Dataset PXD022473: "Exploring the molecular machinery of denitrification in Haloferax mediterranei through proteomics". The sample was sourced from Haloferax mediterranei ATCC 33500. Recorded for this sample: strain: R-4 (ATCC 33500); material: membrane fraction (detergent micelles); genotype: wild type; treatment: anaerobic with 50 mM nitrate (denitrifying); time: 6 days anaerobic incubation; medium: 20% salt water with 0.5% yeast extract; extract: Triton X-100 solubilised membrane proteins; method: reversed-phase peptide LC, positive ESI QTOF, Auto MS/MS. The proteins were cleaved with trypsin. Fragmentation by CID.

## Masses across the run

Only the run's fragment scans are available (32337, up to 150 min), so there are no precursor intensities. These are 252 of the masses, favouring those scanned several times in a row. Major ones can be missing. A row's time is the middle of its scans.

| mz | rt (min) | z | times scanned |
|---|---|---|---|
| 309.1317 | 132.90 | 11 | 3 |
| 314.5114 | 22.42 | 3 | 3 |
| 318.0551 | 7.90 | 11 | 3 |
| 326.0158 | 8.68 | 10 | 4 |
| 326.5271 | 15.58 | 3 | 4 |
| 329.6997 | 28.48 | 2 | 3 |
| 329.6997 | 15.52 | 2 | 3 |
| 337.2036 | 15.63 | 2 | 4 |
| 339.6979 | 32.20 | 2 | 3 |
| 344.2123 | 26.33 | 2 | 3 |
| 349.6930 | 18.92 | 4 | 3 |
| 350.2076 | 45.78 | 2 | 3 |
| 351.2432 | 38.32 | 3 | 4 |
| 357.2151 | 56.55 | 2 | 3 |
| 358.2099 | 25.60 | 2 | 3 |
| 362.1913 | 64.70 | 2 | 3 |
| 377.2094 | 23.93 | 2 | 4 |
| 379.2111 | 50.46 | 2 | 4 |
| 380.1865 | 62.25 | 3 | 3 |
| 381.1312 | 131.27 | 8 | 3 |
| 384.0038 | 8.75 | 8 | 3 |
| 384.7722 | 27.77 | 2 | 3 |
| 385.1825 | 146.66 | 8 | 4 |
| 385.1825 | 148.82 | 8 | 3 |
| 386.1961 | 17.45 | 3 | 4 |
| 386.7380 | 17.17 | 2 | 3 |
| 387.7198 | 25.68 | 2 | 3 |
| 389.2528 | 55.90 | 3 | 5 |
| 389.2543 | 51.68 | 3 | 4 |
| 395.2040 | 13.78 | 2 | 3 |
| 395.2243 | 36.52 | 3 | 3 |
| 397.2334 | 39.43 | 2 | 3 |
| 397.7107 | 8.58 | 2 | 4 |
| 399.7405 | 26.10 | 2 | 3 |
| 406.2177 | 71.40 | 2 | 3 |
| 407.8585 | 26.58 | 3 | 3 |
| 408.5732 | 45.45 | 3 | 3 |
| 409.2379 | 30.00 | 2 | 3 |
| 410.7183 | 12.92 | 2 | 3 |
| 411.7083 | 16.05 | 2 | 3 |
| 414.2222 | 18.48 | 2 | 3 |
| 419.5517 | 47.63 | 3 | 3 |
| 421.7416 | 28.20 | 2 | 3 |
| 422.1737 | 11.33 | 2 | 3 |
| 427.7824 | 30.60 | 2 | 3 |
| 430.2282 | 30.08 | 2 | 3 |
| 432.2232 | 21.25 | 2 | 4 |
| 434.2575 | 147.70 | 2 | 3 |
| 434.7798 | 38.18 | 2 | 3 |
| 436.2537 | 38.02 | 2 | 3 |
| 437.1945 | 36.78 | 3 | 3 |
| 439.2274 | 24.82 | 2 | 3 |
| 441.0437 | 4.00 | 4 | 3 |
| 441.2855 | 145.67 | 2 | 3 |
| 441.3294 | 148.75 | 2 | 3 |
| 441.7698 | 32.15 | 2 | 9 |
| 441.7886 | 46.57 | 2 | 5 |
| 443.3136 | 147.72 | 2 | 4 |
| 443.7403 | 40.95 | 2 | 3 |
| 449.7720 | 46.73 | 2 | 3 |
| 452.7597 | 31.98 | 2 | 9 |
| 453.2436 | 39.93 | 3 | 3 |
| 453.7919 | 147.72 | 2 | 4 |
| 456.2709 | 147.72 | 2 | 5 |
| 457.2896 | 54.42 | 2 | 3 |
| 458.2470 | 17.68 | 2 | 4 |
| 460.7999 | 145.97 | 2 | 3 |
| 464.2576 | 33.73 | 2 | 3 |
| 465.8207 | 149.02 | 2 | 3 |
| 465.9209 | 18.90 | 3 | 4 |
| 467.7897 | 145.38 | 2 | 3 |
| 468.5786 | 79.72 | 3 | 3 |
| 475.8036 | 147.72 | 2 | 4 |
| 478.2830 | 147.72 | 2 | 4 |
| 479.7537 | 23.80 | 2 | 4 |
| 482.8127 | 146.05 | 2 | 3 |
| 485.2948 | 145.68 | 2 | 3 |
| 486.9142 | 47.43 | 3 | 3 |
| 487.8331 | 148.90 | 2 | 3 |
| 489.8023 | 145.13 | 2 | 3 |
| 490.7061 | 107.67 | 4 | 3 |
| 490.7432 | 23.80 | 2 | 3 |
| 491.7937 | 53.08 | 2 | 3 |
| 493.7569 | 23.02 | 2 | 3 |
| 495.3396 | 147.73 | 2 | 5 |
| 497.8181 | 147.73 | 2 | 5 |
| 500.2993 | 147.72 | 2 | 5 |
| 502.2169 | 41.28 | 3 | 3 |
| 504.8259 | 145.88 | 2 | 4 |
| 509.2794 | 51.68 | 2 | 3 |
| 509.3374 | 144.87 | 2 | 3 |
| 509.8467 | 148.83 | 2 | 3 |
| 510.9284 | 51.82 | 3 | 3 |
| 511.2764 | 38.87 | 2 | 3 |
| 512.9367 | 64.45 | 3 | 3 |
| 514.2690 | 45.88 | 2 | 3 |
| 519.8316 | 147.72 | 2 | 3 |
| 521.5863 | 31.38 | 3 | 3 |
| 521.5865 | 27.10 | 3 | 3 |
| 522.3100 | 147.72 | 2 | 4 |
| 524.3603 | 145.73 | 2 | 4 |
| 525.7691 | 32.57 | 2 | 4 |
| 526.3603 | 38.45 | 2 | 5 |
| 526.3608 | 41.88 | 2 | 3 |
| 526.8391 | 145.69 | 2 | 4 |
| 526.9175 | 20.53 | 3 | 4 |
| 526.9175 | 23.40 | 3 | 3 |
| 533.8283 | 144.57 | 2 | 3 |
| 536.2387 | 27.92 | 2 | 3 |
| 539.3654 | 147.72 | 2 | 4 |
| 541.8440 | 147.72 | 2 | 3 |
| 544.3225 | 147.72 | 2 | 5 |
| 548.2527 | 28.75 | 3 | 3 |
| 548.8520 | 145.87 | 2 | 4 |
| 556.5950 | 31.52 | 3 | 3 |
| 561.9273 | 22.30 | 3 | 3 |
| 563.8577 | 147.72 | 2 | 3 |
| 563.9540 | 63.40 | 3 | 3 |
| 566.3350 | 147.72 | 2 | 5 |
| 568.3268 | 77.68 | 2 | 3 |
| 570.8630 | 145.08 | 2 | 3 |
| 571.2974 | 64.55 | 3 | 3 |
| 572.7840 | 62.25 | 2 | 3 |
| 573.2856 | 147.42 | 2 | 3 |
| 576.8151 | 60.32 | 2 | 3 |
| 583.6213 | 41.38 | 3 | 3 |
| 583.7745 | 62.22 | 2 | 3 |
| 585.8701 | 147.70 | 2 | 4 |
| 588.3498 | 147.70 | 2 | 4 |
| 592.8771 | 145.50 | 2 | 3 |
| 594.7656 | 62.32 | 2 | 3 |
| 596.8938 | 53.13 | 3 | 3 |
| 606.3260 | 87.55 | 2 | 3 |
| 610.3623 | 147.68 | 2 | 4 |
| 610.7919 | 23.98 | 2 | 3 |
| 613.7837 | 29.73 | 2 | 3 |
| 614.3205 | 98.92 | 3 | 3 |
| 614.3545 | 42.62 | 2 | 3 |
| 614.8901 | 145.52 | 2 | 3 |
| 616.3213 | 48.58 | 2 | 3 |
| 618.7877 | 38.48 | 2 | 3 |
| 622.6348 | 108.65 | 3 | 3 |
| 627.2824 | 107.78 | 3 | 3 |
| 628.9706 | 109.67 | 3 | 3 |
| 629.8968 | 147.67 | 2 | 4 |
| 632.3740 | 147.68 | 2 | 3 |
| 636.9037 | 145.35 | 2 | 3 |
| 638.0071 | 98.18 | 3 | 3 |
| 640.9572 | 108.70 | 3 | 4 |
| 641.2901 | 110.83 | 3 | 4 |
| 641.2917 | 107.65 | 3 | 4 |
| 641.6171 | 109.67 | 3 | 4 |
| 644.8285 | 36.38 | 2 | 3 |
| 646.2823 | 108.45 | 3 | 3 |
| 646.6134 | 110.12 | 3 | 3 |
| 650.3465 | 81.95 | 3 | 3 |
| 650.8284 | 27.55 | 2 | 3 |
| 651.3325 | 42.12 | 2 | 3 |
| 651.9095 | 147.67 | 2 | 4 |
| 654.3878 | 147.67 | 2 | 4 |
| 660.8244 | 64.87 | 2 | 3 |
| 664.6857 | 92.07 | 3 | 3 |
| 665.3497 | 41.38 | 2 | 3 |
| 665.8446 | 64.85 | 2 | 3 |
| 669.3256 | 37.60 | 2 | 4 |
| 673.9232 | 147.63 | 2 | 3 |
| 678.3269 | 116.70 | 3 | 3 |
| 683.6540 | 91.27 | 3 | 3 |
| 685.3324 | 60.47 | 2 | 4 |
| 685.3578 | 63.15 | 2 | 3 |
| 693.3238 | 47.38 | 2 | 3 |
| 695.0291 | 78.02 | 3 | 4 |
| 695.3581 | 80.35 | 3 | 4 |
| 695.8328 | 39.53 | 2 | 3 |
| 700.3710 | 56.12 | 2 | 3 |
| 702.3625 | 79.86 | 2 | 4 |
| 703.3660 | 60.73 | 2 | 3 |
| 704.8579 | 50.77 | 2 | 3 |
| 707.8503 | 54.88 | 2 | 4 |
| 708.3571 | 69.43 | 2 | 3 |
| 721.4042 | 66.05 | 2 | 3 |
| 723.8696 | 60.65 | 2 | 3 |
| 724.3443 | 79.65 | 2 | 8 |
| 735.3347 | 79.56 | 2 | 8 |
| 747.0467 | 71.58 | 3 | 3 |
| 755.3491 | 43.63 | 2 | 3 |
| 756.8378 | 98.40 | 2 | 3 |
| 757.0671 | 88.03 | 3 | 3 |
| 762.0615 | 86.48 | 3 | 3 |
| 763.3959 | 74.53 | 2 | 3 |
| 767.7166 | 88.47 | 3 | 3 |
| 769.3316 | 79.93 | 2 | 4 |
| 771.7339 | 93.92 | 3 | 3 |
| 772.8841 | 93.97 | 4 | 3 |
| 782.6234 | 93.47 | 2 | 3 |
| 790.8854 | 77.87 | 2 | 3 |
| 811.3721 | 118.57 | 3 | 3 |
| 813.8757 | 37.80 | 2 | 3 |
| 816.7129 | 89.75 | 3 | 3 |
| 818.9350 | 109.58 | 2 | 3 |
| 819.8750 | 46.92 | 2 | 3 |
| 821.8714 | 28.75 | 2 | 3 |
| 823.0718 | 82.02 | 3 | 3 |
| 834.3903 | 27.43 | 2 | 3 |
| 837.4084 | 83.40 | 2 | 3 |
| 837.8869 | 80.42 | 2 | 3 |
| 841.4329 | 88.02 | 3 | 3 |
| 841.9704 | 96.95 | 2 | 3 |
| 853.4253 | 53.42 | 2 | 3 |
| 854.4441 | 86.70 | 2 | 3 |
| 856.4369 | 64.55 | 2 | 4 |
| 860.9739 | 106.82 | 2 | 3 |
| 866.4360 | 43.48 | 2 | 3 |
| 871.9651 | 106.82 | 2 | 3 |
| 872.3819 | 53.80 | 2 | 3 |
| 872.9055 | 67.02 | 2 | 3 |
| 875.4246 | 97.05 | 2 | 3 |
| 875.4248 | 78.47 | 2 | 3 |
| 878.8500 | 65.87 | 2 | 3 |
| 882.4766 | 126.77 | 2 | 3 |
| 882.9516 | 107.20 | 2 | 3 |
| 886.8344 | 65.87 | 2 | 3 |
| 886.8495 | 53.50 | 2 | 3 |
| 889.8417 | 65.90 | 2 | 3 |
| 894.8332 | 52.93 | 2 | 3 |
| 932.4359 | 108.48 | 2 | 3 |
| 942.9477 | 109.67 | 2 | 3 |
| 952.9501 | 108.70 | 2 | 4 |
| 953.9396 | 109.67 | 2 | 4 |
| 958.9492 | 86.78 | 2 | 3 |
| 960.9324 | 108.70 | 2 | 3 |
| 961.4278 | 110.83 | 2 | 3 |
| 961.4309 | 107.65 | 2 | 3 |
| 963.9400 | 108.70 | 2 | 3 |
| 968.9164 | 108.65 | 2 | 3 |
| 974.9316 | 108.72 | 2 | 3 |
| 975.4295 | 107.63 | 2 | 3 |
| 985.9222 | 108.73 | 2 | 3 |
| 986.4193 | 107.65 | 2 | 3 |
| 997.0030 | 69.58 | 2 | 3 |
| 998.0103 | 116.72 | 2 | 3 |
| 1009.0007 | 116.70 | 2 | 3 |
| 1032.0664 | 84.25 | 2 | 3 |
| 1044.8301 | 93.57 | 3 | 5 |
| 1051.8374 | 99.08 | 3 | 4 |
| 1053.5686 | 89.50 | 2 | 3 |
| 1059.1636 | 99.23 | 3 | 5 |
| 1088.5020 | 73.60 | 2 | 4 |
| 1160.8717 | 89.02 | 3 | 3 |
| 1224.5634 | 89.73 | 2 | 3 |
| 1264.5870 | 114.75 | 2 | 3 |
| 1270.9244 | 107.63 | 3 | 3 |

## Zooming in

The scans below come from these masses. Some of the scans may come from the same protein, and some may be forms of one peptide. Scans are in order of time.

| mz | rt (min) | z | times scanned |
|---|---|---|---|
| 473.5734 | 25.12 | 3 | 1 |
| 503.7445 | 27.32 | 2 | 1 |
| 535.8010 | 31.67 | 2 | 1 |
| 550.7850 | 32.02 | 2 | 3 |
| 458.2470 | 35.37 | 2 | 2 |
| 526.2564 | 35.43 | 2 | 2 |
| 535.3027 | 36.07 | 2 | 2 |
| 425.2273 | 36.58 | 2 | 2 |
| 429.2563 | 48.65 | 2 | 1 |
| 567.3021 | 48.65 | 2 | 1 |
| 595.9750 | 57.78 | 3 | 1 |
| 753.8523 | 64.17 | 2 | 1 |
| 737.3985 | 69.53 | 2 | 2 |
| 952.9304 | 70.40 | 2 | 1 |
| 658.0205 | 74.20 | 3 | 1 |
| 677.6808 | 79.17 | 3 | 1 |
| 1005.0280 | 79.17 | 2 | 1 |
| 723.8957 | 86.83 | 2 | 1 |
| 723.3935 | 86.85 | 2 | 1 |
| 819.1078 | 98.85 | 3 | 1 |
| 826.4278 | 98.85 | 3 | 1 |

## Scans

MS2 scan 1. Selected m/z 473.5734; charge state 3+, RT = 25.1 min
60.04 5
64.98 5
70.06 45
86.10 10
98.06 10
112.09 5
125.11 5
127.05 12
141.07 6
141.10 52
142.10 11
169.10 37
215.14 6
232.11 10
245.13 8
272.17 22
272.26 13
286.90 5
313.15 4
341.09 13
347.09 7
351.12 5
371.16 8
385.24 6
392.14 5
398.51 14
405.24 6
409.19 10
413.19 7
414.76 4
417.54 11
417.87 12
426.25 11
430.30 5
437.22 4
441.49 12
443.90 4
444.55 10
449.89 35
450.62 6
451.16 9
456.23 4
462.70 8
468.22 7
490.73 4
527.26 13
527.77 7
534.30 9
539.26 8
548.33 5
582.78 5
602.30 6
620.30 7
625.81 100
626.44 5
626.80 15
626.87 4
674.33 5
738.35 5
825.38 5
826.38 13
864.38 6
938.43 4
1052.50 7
Best candidate: APPTNLSEHAEPR [99%]
Matched peaks:
625.81 → y11++
141.10 → a2
70.06 → imm. P
169.10 → b2
449.89 → y12+++
272.17 → y2
417.87 → y11+++ isotope
417.54 → y11+++
86.10 → imm. L/I
1052.50 → y9
413.19 → y7++
112.09 → imm. R-NH3
825.38 → y7
674.33 → y12++
738.35 → y6
313.15 → PTN internal

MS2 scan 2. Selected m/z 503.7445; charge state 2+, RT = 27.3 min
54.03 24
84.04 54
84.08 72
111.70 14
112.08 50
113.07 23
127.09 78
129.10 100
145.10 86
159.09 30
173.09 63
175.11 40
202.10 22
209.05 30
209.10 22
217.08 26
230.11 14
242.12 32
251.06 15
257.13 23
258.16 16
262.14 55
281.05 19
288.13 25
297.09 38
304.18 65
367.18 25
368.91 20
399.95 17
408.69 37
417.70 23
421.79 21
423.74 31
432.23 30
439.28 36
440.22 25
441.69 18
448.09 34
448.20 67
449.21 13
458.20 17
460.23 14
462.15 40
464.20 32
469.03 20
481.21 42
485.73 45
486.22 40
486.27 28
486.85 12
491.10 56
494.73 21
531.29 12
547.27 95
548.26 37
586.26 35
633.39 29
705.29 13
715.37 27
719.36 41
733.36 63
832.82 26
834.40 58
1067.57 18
Best candidate: ATTWVADDK [99%]
Matched peaks:
129.10 → y1-H2O
547.27 → y5
145.10 → a2
84.08 → imm. K-NH3
448.20 → y4
173.09 → b2
733.36 → y6
834.40 → y7
262.14 → y2
408.69 → y7-H2O++
159.09 → imm. W
367.18 → y6++
417.70 → y7++

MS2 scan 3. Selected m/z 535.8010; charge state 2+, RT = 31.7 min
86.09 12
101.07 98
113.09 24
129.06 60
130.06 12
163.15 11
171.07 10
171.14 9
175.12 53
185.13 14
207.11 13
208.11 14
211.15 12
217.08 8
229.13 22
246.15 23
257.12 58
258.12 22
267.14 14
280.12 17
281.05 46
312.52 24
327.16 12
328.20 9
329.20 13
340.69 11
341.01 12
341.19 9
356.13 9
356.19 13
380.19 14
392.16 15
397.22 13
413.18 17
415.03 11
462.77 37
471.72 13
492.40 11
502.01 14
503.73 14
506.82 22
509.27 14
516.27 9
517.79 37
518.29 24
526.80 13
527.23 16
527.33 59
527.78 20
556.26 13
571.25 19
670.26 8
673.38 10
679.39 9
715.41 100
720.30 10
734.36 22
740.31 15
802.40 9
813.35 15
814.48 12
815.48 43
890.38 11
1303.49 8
Best candidate: AGQVSTPALAR [99%]
Matched peaks:
715.41 → y7
101.07 → a2
129.06 → b2
527.33 → y5
257.12 → b3
175.12 → y1
462.77 → y9-H2O++
246.15 → y2
229.13 → a3
356.19 → b4
526.80 → precursor-H2O++
814.48 → y8
86.09 → imm. L/I
328.20 → a4

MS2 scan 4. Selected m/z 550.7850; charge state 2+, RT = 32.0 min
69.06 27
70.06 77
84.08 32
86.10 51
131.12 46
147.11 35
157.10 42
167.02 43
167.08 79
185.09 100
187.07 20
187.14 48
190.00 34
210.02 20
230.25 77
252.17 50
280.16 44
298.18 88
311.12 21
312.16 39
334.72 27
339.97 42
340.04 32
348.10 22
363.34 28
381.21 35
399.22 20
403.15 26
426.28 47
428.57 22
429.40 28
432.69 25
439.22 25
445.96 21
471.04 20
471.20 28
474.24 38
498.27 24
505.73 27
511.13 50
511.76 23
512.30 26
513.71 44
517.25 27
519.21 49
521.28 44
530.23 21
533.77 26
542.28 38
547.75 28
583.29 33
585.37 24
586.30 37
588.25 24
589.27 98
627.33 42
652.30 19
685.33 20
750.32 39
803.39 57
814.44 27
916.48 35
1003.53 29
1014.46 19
Best candidate: PSITLDNGQR [90%]
Matched peaks:
185.09 → b2
589.27 → y5
298.18 → b3
167.08 → b2-H2O
70.06 → imm. P
803.39 → y7
86.10 → imm. L/I
280.16 → b3-H2O
627.33 → b6
474.24 → y4
542.28 → precursor-NH3++
916.48 → y8
381.21 → b4-H2O
1003.53 → y9
512.30 → b5
685.33 → y6-NH3
399.22 → b4

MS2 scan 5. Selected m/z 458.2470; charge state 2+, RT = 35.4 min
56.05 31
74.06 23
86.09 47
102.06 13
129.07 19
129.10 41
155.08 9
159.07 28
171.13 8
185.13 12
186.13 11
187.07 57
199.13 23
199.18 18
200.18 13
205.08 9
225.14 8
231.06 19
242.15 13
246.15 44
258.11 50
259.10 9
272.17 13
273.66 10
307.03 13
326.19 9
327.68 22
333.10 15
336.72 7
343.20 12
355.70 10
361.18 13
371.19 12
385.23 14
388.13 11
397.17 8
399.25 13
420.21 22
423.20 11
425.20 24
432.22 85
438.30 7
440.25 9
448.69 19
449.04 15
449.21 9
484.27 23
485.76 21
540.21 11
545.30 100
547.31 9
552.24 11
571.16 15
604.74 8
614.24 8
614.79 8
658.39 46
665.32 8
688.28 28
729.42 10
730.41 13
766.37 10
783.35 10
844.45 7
Best candidate: ADALLADAR [99%]
Matched peaks:
545.30 → y5
432.22 → y4
187.07 → b2
258.11 → b3
86.09 → imm. L/I
658.39 → y6
246.15 → y2
159.07 → a2
484.27 → b5
361.18 → y3
343.20 → a4
371.19 → b4
185.13 → AL internal
729.42 → y7
844.45 → y8

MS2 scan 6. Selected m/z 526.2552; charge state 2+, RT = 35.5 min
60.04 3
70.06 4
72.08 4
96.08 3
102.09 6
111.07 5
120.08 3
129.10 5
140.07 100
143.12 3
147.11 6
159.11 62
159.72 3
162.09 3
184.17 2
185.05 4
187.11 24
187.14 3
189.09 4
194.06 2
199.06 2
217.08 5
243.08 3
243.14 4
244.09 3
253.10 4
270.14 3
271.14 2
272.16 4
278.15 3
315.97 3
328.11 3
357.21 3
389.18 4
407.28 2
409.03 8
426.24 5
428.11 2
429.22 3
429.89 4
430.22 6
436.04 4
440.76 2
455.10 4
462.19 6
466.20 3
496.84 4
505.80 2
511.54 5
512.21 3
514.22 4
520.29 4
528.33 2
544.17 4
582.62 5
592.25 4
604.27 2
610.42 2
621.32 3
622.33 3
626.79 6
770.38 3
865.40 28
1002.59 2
Best candidate: SVDETLEMK [99%]
Matched peaks:
159.11 → a2
865.40 → y7
187.11 → b2
147.11 → y1
520.29 → y4
514.22 → b5-H2O
72.08 → imm. V
389.18 → y3-H2O
278.15 → y2
621.32 → y5
60.04 → a1

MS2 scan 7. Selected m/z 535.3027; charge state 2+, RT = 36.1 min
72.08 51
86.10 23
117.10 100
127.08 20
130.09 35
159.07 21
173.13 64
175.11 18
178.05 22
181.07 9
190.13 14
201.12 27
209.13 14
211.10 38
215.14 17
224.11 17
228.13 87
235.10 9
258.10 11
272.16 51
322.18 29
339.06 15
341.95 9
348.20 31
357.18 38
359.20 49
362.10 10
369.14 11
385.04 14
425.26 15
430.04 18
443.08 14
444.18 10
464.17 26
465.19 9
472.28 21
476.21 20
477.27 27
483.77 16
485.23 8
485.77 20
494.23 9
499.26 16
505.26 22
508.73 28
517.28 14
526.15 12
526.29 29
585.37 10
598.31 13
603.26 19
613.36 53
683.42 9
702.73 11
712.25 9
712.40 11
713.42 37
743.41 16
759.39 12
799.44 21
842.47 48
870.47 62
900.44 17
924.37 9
Best candidate: VQEQILSPR [99%]
Matched peaks:
228.13 → b2
72.08 → imm. V
359.20 → y3
842.47 → y7
211.10 → b2-NH3
357.18 → b3
713.42 → y6
526.29 → precursor-H2O++
86.10 → imm. L/I
472.28 → y4
485.77 → y8++
175.11 → y1
598.31 → b5
585.37 → y5
485.23 → b4

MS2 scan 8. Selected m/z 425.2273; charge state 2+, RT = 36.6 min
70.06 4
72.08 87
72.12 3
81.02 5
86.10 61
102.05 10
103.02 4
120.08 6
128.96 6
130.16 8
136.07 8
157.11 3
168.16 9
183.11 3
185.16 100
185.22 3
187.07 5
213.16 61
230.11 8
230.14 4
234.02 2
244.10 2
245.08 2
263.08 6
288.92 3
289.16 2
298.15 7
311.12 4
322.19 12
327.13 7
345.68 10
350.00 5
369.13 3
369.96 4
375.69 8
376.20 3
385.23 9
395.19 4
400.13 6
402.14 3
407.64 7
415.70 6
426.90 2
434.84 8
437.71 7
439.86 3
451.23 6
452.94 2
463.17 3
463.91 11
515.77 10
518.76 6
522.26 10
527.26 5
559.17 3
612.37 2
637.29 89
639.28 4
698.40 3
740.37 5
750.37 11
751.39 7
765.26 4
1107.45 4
Best candidate: VIDAEFR [98%]
Matched peaks:
185.16 → a2
637.29 → y5
72.08 → imm. V
86.10 → imm. L/I
213.16 → b2
322.19 → y2
750.37 → y6
102.05 → imm. E
522.26 → y4
375.69 → y6++
120.08 → imm. F
451.23 → y3
187.07 → DA internal
157.11 → y1-H2O

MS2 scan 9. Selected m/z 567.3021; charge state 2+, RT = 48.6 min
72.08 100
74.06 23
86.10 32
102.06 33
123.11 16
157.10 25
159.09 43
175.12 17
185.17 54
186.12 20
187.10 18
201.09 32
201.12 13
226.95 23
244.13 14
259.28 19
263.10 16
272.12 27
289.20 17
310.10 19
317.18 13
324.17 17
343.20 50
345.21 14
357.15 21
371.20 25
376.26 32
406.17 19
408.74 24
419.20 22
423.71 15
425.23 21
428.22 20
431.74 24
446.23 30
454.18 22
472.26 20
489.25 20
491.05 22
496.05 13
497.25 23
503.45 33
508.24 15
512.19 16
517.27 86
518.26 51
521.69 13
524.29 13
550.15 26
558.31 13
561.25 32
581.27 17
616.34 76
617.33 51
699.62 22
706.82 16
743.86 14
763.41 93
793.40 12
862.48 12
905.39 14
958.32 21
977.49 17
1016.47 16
Best candidate: VGDVFVAEAAR [99%]
Matched peaks:
72.08 → imm. V
763.41 → y7
517.27 → y5
616.34 → y6
617.33 → b6
518.26 → b5
343.20 → a4
102.06 → imm. E
446.23 → y4
272.12 → b3
157.10 → b2
371.20 → b4
431.74 → y8++
489.25 → y9++
428.22 → y4-H2O
977.49 → y9
175.12 → y1
244.13 → a3
558.31 → precursor-H2O++
862.48 → y8

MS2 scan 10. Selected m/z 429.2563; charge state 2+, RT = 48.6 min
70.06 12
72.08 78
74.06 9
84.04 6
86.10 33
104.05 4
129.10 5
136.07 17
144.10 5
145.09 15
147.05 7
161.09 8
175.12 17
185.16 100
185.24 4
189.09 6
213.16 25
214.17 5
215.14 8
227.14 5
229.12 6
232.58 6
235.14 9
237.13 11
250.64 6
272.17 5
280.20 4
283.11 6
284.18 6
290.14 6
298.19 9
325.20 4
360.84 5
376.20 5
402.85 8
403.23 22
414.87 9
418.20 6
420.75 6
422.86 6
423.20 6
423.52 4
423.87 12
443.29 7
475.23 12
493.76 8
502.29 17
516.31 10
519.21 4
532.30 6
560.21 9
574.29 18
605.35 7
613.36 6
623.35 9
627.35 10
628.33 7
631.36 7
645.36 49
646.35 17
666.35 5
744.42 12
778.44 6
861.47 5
Best candidate: LVELIDR [99%]
Matched peaks:
185.16 → a2
72.08 → imm. V
645.36 → y5
86.10 → imm. L/I
213.16 → b2
403.23 → y3
175.12 → y1
744.42 → y6
516.31 → y4
627.35 → y5-H2O
628.33 → y5-NH3
420.75 → precursor-NH3++
290.14 → y2
84.04 → imm. E-H2O

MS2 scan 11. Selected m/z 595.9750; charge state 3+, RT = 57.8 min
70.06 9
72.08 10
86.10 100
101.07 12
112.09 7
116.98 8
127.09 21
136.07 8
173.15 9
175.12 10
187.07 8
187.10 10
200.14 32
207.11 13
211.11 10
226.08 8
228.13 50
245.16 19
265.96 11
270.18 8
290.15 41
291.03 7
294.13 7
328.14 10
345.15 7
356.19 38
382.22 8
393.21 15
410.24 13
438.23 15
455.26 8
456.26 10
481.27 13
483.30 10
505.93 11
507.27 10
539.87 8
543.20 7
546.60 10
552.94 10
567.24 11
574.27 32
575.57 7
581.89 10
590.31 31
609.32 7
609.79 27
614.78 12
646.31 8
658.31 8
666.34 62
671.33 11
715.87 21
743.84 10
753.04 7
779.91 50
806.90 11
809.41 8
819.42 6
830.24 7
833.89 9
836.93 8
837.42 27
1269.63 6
Best candidate: INQVLAGEFRPVGDDR [90%]
Matched peaks:
86.10 → imm. L/I
666.34 → y12++
228.13 → b2
779.91 → y14++
290.15 → y2
356.19 → b3
574.27 → y10++
200.14 → a2
590.31 → precursor-NH3+++
609.79 → y11++
715.87 → y13++
438.23 → b4-NH3
101.07 → imm. Q
211.11 → b2-NH3
72.08 → imm. V
175.12 → y1
70.06 → imm. P
836.93 → y15++
187.07 → GE internal
455.26 → b4
658.31 → y6
112.09 → imm. R-NH3

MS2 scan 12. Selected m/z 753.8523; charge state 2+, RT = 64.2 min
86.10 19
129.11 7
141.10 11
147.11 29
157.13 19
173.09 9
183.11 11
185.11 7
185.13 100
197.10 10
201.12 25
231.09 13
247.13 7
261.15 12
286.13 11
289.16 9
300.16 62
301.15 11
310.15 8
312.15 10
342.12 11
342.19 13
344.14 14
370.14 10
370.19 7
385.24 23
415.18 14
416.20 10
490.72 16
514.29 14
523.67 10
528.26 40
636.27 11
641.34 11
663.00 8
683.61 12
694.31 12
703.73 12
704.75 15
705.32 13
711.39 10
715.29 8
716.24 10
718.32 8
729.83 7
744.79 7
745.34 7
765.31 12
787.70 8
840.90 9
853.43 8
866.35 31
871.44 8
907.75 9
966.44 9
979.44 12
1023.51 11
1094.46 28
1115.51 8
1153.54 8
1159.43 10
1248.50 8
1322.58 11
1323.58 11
Best candidate: ALDLDLTEEDMNK [99%]
Matched peaks:
185.13 → b2
300.16 → b3
528.26 → b5
866.35 → y7
147.11 → y1
1094.46 → y9
157.13 → a2
86.10 → imm. L/I
765.31 → y6
979.44 → y8
261.15 → y2
636.27 → y5
1323.58 → y11 isotope
641.34 → b6
1322.58 → y11
1115.51 → b10
853.43 → b8-H2O
871.44 → b8
745.34 → precursor-NH3++

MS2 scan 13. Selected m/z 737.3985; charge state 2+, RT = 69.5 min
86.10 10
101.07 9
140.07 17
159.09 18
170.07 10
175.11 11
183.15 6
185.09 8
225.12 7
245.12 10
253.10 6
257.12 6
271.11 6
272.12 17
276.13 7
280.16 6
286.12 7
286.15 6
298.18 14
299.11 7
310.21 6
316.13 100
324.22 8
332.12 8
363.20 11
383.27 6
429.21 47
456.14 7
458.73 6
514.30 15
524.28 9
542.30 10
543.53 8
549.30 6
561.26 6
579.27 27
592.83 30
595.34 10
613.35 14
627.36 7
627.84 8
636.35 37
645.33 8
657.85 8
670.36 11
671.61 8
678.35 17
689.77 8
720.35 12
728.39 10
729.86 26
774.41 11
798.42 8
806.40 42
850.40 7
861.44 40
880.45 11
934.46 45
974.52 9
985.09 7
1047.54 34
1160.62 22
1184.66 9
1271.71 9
Best candidate: TTSPLLSDAASAALR [90%]
Matched peaks:
861.44 → y9
636.35 → y13++
592.83 → y12++
272.12 → b3-H2O
298.18 → SPL internal
613.35 → b6
774.41 → y8
175.11 → a2
595.34 → b6-H2O
86.10 → imm. L/I
728.39 → precursor-H2O++
1271.71 → y13
1184.66 → y12
974.52 → y10
185.09 → b2-H2O
627.84 → y13-NH3++
280.16 → SPL-H2O internal
Further peaks fit a co-eluting peptide: WELLQQVDTSTR, charge 2, m/z 738.38; its peaks: b2 316.13, y3 363.20, b3 429.21, b4 542.30, y5 579.27, b5 670.36, b6 798.42, y7 806.40, y8 934.46, y9 1047.54, y10 1160.62

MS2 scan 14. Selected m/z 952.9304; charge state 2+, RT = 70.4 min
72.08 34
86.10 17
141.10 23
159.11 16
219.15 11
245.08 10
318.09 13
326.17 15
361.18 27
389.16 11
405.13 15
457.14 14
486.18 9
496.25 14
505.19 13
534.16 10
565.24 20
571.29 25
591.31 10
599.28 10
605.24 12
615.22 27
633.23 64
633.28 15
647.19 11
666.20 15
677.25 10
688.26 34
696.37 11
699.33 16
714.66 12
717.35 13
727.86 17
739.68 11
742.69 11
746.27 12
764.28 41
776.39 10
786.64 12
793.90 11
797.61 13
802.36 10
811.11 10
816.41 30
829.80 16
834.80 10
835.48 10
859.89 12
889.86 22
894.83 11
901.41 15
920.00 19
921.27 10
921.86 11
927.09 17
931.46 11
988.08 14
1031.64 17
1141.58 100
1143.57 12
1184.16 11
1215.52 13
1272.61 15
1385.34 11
Best candidate: VSSDDEMPIDVENIADR [99%]
Matched peaks:
1141.58 → y10
633.23 → b6
764.28 → b7
72.08 → imm. V
816.41 → y7
615.22 → b6-H2O
361.18 → y3
571.29 → y10++
86.10 → imm. L/I
699.33 → y6-H2O
159.11 → a2
326.17 → PID internal
1272.61 → y11
318.09 → SDD internal
717.35 → y6
859.89 → y15++
746.27 → b7-H2O
605.24 → a6
931.46 → y8
389.16 → b4
245.08 → DE internal
486.18 → b5-H2O

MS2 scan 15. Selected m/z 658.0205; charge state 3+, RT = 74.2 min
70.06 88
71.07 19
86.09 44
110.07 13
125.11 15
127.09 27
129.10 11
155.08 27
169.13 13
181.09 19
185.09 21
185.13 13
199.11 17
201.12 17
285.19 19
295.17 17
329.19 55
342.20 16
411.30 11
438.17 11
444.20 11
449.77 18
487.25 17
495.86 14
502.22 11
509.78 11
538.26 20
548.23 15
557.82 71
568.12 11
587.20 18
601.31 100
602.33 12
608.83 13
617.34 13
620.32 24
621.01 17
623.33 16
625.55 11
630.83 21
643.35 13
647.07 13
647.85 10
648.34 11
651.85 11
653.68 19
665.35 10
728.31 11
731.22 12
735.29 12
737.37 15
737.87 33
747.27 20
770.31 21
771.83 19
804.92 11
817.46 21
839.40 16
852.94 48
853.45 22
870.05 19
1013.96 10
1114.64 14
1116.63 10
Best candidate: LGPPGANAPSFHVALVDPGR [40%]
Matched peaks:
601.31 → y18+++
70.06 → imm. P
329.19 → y3
852.94 → y17++
86.09 → imm. L/I
620.32 → y19+++
71.07 → imm. P isotope
623.33 → b13++
110.07 → imm. H
647.85 → y12++

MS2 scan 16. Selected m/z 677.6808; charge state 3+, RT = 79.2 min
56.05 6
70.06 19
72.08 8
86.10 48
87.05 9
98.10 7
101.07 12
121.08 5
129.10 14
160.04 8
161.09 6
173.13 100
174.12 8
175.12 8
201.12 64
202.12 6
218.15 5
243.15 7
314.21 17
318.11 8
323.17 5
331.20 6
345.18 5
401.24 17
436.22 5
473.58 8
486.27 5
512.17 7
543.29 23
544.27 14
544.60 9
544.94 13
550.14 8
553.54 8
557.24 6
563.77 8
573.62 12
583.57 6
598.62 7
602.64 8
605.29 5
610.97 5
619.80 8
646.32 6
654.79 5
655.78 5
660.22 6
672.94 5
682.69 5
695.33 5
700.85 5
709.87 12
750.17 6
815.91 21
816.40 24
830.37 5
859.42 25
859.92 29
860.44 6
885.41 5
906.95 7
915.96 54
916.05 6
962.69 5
Best candidate: TVISPDPTLSLNEVGVPDR with a sodium ion in place of a proton (+21.982 Da) (unlocalised) [40%]
Matched peaks:
173.13 → a2
201.12 → b2
915.96 → y17++
86.10 → imm. L/I
859.92 → y16++ isotope
859.42 → y16++
816.40 → y15++ isotope
543.29 → y5
815.91 → y15++
70.06 → imm. P
314.21 → b3
401.24 → b4
72.08 → imm. V
175.12 → y1
906.95 → y17-H2O++
486.27 → y4

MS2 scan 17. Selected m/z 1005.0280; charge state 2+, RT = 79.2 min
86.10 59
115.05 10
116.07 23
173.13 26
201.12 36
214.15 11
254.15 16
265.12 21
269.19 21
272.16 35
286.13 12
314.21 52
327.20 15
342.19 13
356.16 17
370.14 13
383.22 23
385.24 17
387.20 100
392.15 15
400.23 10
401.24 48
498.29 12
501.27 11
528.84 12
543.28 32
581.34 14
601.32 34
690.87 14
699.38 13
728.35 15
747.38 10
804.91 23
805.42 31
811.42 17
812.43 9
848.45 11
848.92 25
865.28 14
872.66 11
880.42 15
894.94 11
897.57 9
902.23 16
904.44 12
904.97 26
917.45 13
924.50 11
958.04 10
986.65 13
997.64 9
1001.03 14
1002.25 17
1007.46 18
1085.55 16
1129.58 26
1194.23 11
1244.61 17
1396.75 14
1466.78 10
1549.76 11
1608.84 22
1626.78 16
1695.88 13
Best candidate: TVISPDPTLSLNEVGVPDR [99%]
Matched peaks:
387.20 → y3
86.10 → imm. L/I
314.21 → b3
401.24 → b4
201.12 → b2
543.28 → y5
805.42 → y15++ isotope
904.97 → y17++
173.13 → a2
804.91 → y15++
383.22 → b4-H2O
1608.84 → y15
811.42 → b8
1085.55 → y10
1396.75 → y13
1695.88 → y16
498.29 → b5
848.45 → y16++
924.50 → b9
747.38 → y14-H2O++
1466.78 → b14

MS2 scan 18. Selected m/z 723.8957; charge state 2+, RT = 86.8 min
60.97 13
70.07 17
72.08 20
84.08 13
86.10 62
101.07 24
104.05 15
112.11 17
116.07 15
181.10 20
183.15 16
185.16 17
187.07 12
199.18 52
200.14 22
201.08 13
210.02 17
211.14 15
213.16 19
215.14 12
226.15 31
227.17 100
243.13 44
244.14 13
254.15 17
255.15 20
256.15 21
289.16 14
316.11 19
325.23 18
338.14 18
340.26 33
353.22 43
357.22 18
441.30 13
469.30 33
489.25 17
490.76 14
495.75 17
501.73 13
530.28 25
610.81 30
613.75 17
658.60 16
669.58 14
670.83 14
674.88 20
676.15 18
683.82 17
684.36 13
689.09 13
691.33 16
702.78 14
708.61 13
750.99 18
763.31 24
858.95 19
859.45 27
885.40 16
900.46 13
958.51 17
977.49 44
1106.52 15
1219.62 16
Best candidate: LIIEPVQFAMER picked at isotope +1 [25%]
Matched peaks:
227.17 → b2
86.10 → imm. L/I
199.18 → a2
977.49 → y8
469.30 → b4
340.26 → b3
101.07 → imm. Q
72.08 → imm. V
70.07 → imm. P
489.25 → y8++
1219.62 → y10
104.05 → imm. M
1106.52 → y9
441.30 → a4

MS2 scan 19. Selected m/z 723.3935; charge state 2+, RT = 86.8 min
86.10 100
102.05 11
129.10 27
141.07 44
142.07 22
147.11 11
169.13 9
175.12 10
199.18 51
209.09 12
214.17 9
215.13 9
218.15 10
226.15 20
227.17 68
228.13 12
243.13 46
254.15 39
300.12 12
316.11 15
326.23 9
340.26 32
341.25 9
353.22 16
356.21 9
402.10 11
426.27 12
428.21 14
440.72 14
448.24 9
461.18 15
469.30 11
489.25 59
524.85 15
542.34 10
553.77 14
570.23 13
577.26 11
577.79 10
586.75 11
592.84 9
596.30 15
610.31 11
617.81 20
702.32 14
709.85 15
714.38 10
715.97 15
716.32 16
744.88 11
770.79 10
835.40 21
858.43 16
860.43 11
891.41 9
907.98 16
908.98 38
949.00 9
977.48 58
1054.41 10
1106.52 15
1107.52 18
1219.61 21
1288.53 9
Best candidate: LIIEPVQFAMER [90%]
Matched peaks:
86.10 → imm. L/I
227.17 → b2
489.25 → y8++
977.48 → y8
199.18 → a2
340.26 → b3
1219.61 → y10
1107.52 → y9 isotope
1106.52 → y9
553.77 → y9++
440.72 → y7++
469.30 → b4
102.05 → imm. E
610.31 → y10++
714.38 → precursor-H2O++
175.12 → y1

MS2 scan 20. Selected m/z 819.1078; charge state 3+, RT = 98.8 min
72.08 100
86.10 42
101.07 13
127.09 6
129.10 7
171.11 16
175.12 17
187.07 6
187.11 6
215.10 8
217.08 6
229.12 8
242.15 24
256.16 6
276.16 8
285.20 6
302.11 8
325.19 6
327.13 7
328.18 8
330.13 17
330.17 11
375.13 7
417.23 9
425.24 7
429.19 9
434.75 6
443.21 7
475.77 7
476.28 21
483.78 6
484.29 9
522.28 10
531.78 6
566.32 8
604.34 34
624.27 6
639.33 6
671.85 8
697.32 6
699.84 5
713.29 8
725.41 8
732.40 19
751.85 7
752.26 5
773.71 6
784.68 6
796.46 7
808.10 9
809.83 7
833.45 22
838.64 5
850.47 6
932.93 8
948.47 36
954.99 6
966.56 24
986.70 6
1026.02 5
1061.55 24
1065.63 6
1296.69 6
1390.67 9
Best candidate: VAAPLNTSLVVDDVLDTQGASLTR [99%]
Matched peaks:
72.08 → imm. V
86.10 → imm. L/I
948.47 → y9
604.34 → y6
242.15 → b3
1061.55 → y10
966.56 → b10
833.45 → y8
476.28 → y4
732.40 → y7
330.13 → VDD internal
175.12 → y1
171.11 → b2
101.07 → imm. Q
330.17 → LDT internal
522.28 → y10-H2O++
429.19 → VVDD internal
1390.67 → y13
417.23 → y8++
215.10 → VD internal
566.32 → b6
276.16 → y2
229.12 → LD internal
443.21 → DDVL internal
1065.63 → b11
187.11 → VD-CO internal
217.08 → DT internal
325.19 → PLN internal
850.47 → b9-NH3

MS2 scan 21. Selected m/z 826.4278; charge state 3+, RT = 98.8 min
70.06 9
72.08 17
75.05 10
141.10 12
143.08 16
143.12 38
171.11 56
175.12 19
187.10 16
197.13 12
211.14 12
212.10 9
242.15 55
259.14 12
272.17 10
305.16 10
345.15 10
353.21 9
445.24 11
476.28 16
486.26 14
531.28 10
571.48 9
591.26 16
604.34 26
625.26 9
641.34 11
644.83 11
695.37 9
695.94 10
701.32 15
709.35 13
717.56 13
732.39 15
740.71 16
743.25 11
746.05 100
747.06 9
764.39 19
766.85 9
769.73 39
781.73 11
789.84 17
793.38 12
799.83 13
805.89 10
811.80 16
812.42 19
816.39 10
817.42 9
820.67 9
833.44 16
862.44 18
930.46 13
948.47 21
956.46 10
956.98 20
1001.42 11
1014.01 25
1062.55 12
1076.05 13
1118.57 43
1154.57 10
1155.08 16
Best candidate: VAAPLNTSLVVDDVLDTQGASLTR plus a sodium ion in place of a proton (+21.982 Da), site not determined [40%]
Matched peaks:
746.05 → y21+++
171.11 → b2
242.15 → b3
1118.57 → y21++
769.73 → y22+++
143.12 → a2
604.34 → y6
948.47 → y9
175.12 → y1
862.44 → y16++
72.08 → imm. V
476.28 → y4
833.44 → y8
732.39 → y7
930.46 → y9-H2O
259.14 → y2-NH3
805.89 → y15++
531.28 → y10++
70.06 → imm. P

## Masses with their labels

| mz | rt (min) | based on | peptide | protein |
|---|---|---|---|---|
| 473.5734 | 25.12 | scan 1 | APPTNLSEHAEPR | rpoA' |
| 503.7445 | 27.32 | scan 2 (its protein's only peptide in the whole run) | ATTWVADDK | Twin-arginine translocation signal domain-containing protein (I3R6A8) (rests on one peptide) |
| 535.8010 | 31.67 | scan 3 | AGQVSTPALAR | Phosphoglucomutase/phosphomannomutase (I3R6F5) |
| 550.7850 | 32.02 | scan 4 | PSITLDNGQR | rpoA' |
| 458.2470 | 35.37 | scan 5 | ADALLADAR | Phosphoglucomutase/phosphomannomutase (I3R6F5) |
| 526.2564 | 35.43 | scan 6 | SVDETLEMK | rpoA' |
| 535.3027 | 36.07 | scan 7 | VQEQILSPR | rpoA' |
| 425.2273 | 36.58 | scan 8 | VIDAEFR | rpoA' |
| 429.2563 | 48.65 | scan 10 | LVELIDR | Phosphoglucomutase/phosphomannomutase (I3R6F5) |
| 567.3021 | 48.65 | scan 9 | VGDVFVAEAAR | Phosphoglucomutase/phosphomannomutase (I3R6F5) |
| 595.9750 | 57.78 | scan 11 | INQVLAGEFRPVGDDR | rpoA' |
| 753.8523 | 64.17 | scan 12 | ALDLDLTEEDMNK | rpoA' |
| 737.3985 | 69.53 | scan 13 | TTSPLLSDAASAALR | Phosphoglucomutase/phosphomannomutase (I3R6F5) |
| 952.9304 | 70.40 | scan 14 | VSSDDEMPIDVENIADR | rpoA' |
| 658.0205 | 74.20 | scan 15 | LGPPGANAPSFHVALVDPGR (only a guess) | SRPBCC family protein (I3R1U7), if the peptide is right |
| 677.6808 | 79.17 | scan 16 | TVISPDPTLSLNEVGVPDR plus a sodium ion in place of a proton (+21.982 Da), site not determined (only a guess) | rpoA', if the peptide is right |
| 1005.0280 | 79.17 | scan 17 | TVISPDPTLSLNEVGVPDR | rpoA' |
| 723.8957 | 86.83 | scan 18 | LIIEPVQFAMER picked at isotope +1 (only a guess) | SRPBCC family protein (I3R1U7), if the peptide is right |
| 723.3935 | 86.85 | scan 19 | LIIEPVQFAMER | SRPBCC family protein (I3R1U7) |
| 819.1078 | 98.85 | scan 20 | VAAPLNTSLVVDDVLDTQGASLTR | Phosphoglucomutase/phosphomannomutase (I3R6F5) |
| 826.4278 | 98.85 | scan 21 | VAAPLNTSLVVDDVLDTQGASLTR, carrying a sodium ion in place of a proton (+21.982 Da) at an undetermined site (only a guess) | Phosphoglucomutase/phosphomannomutase (I3R6F5), if the peptide is right |

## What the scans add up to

- Scans 1, 4, 6, 7, 8, 11, 12, 14 and 17: 9 peptides of DNA-directed RNA polymerase subunit Rpo1N (rpoA', I3R1G2). These scans cover residues 213-228, 234-246, 293-302, 396-414, 553-561, 748-756, 917-940 and 953-965 of its 976 residues. Scan 16 may belong here too.
- Scans 3, 5, 9, 10, 13 and 20: 6 peptides of Phosphoglucomutase/phosphomannomutase (pmm_1, I3R6F5). These scans cover residues 49-63, 72-82, 272-295, 298-308, 340-346 and 430-438 of its 445 residues. Scan 21 may belong here too.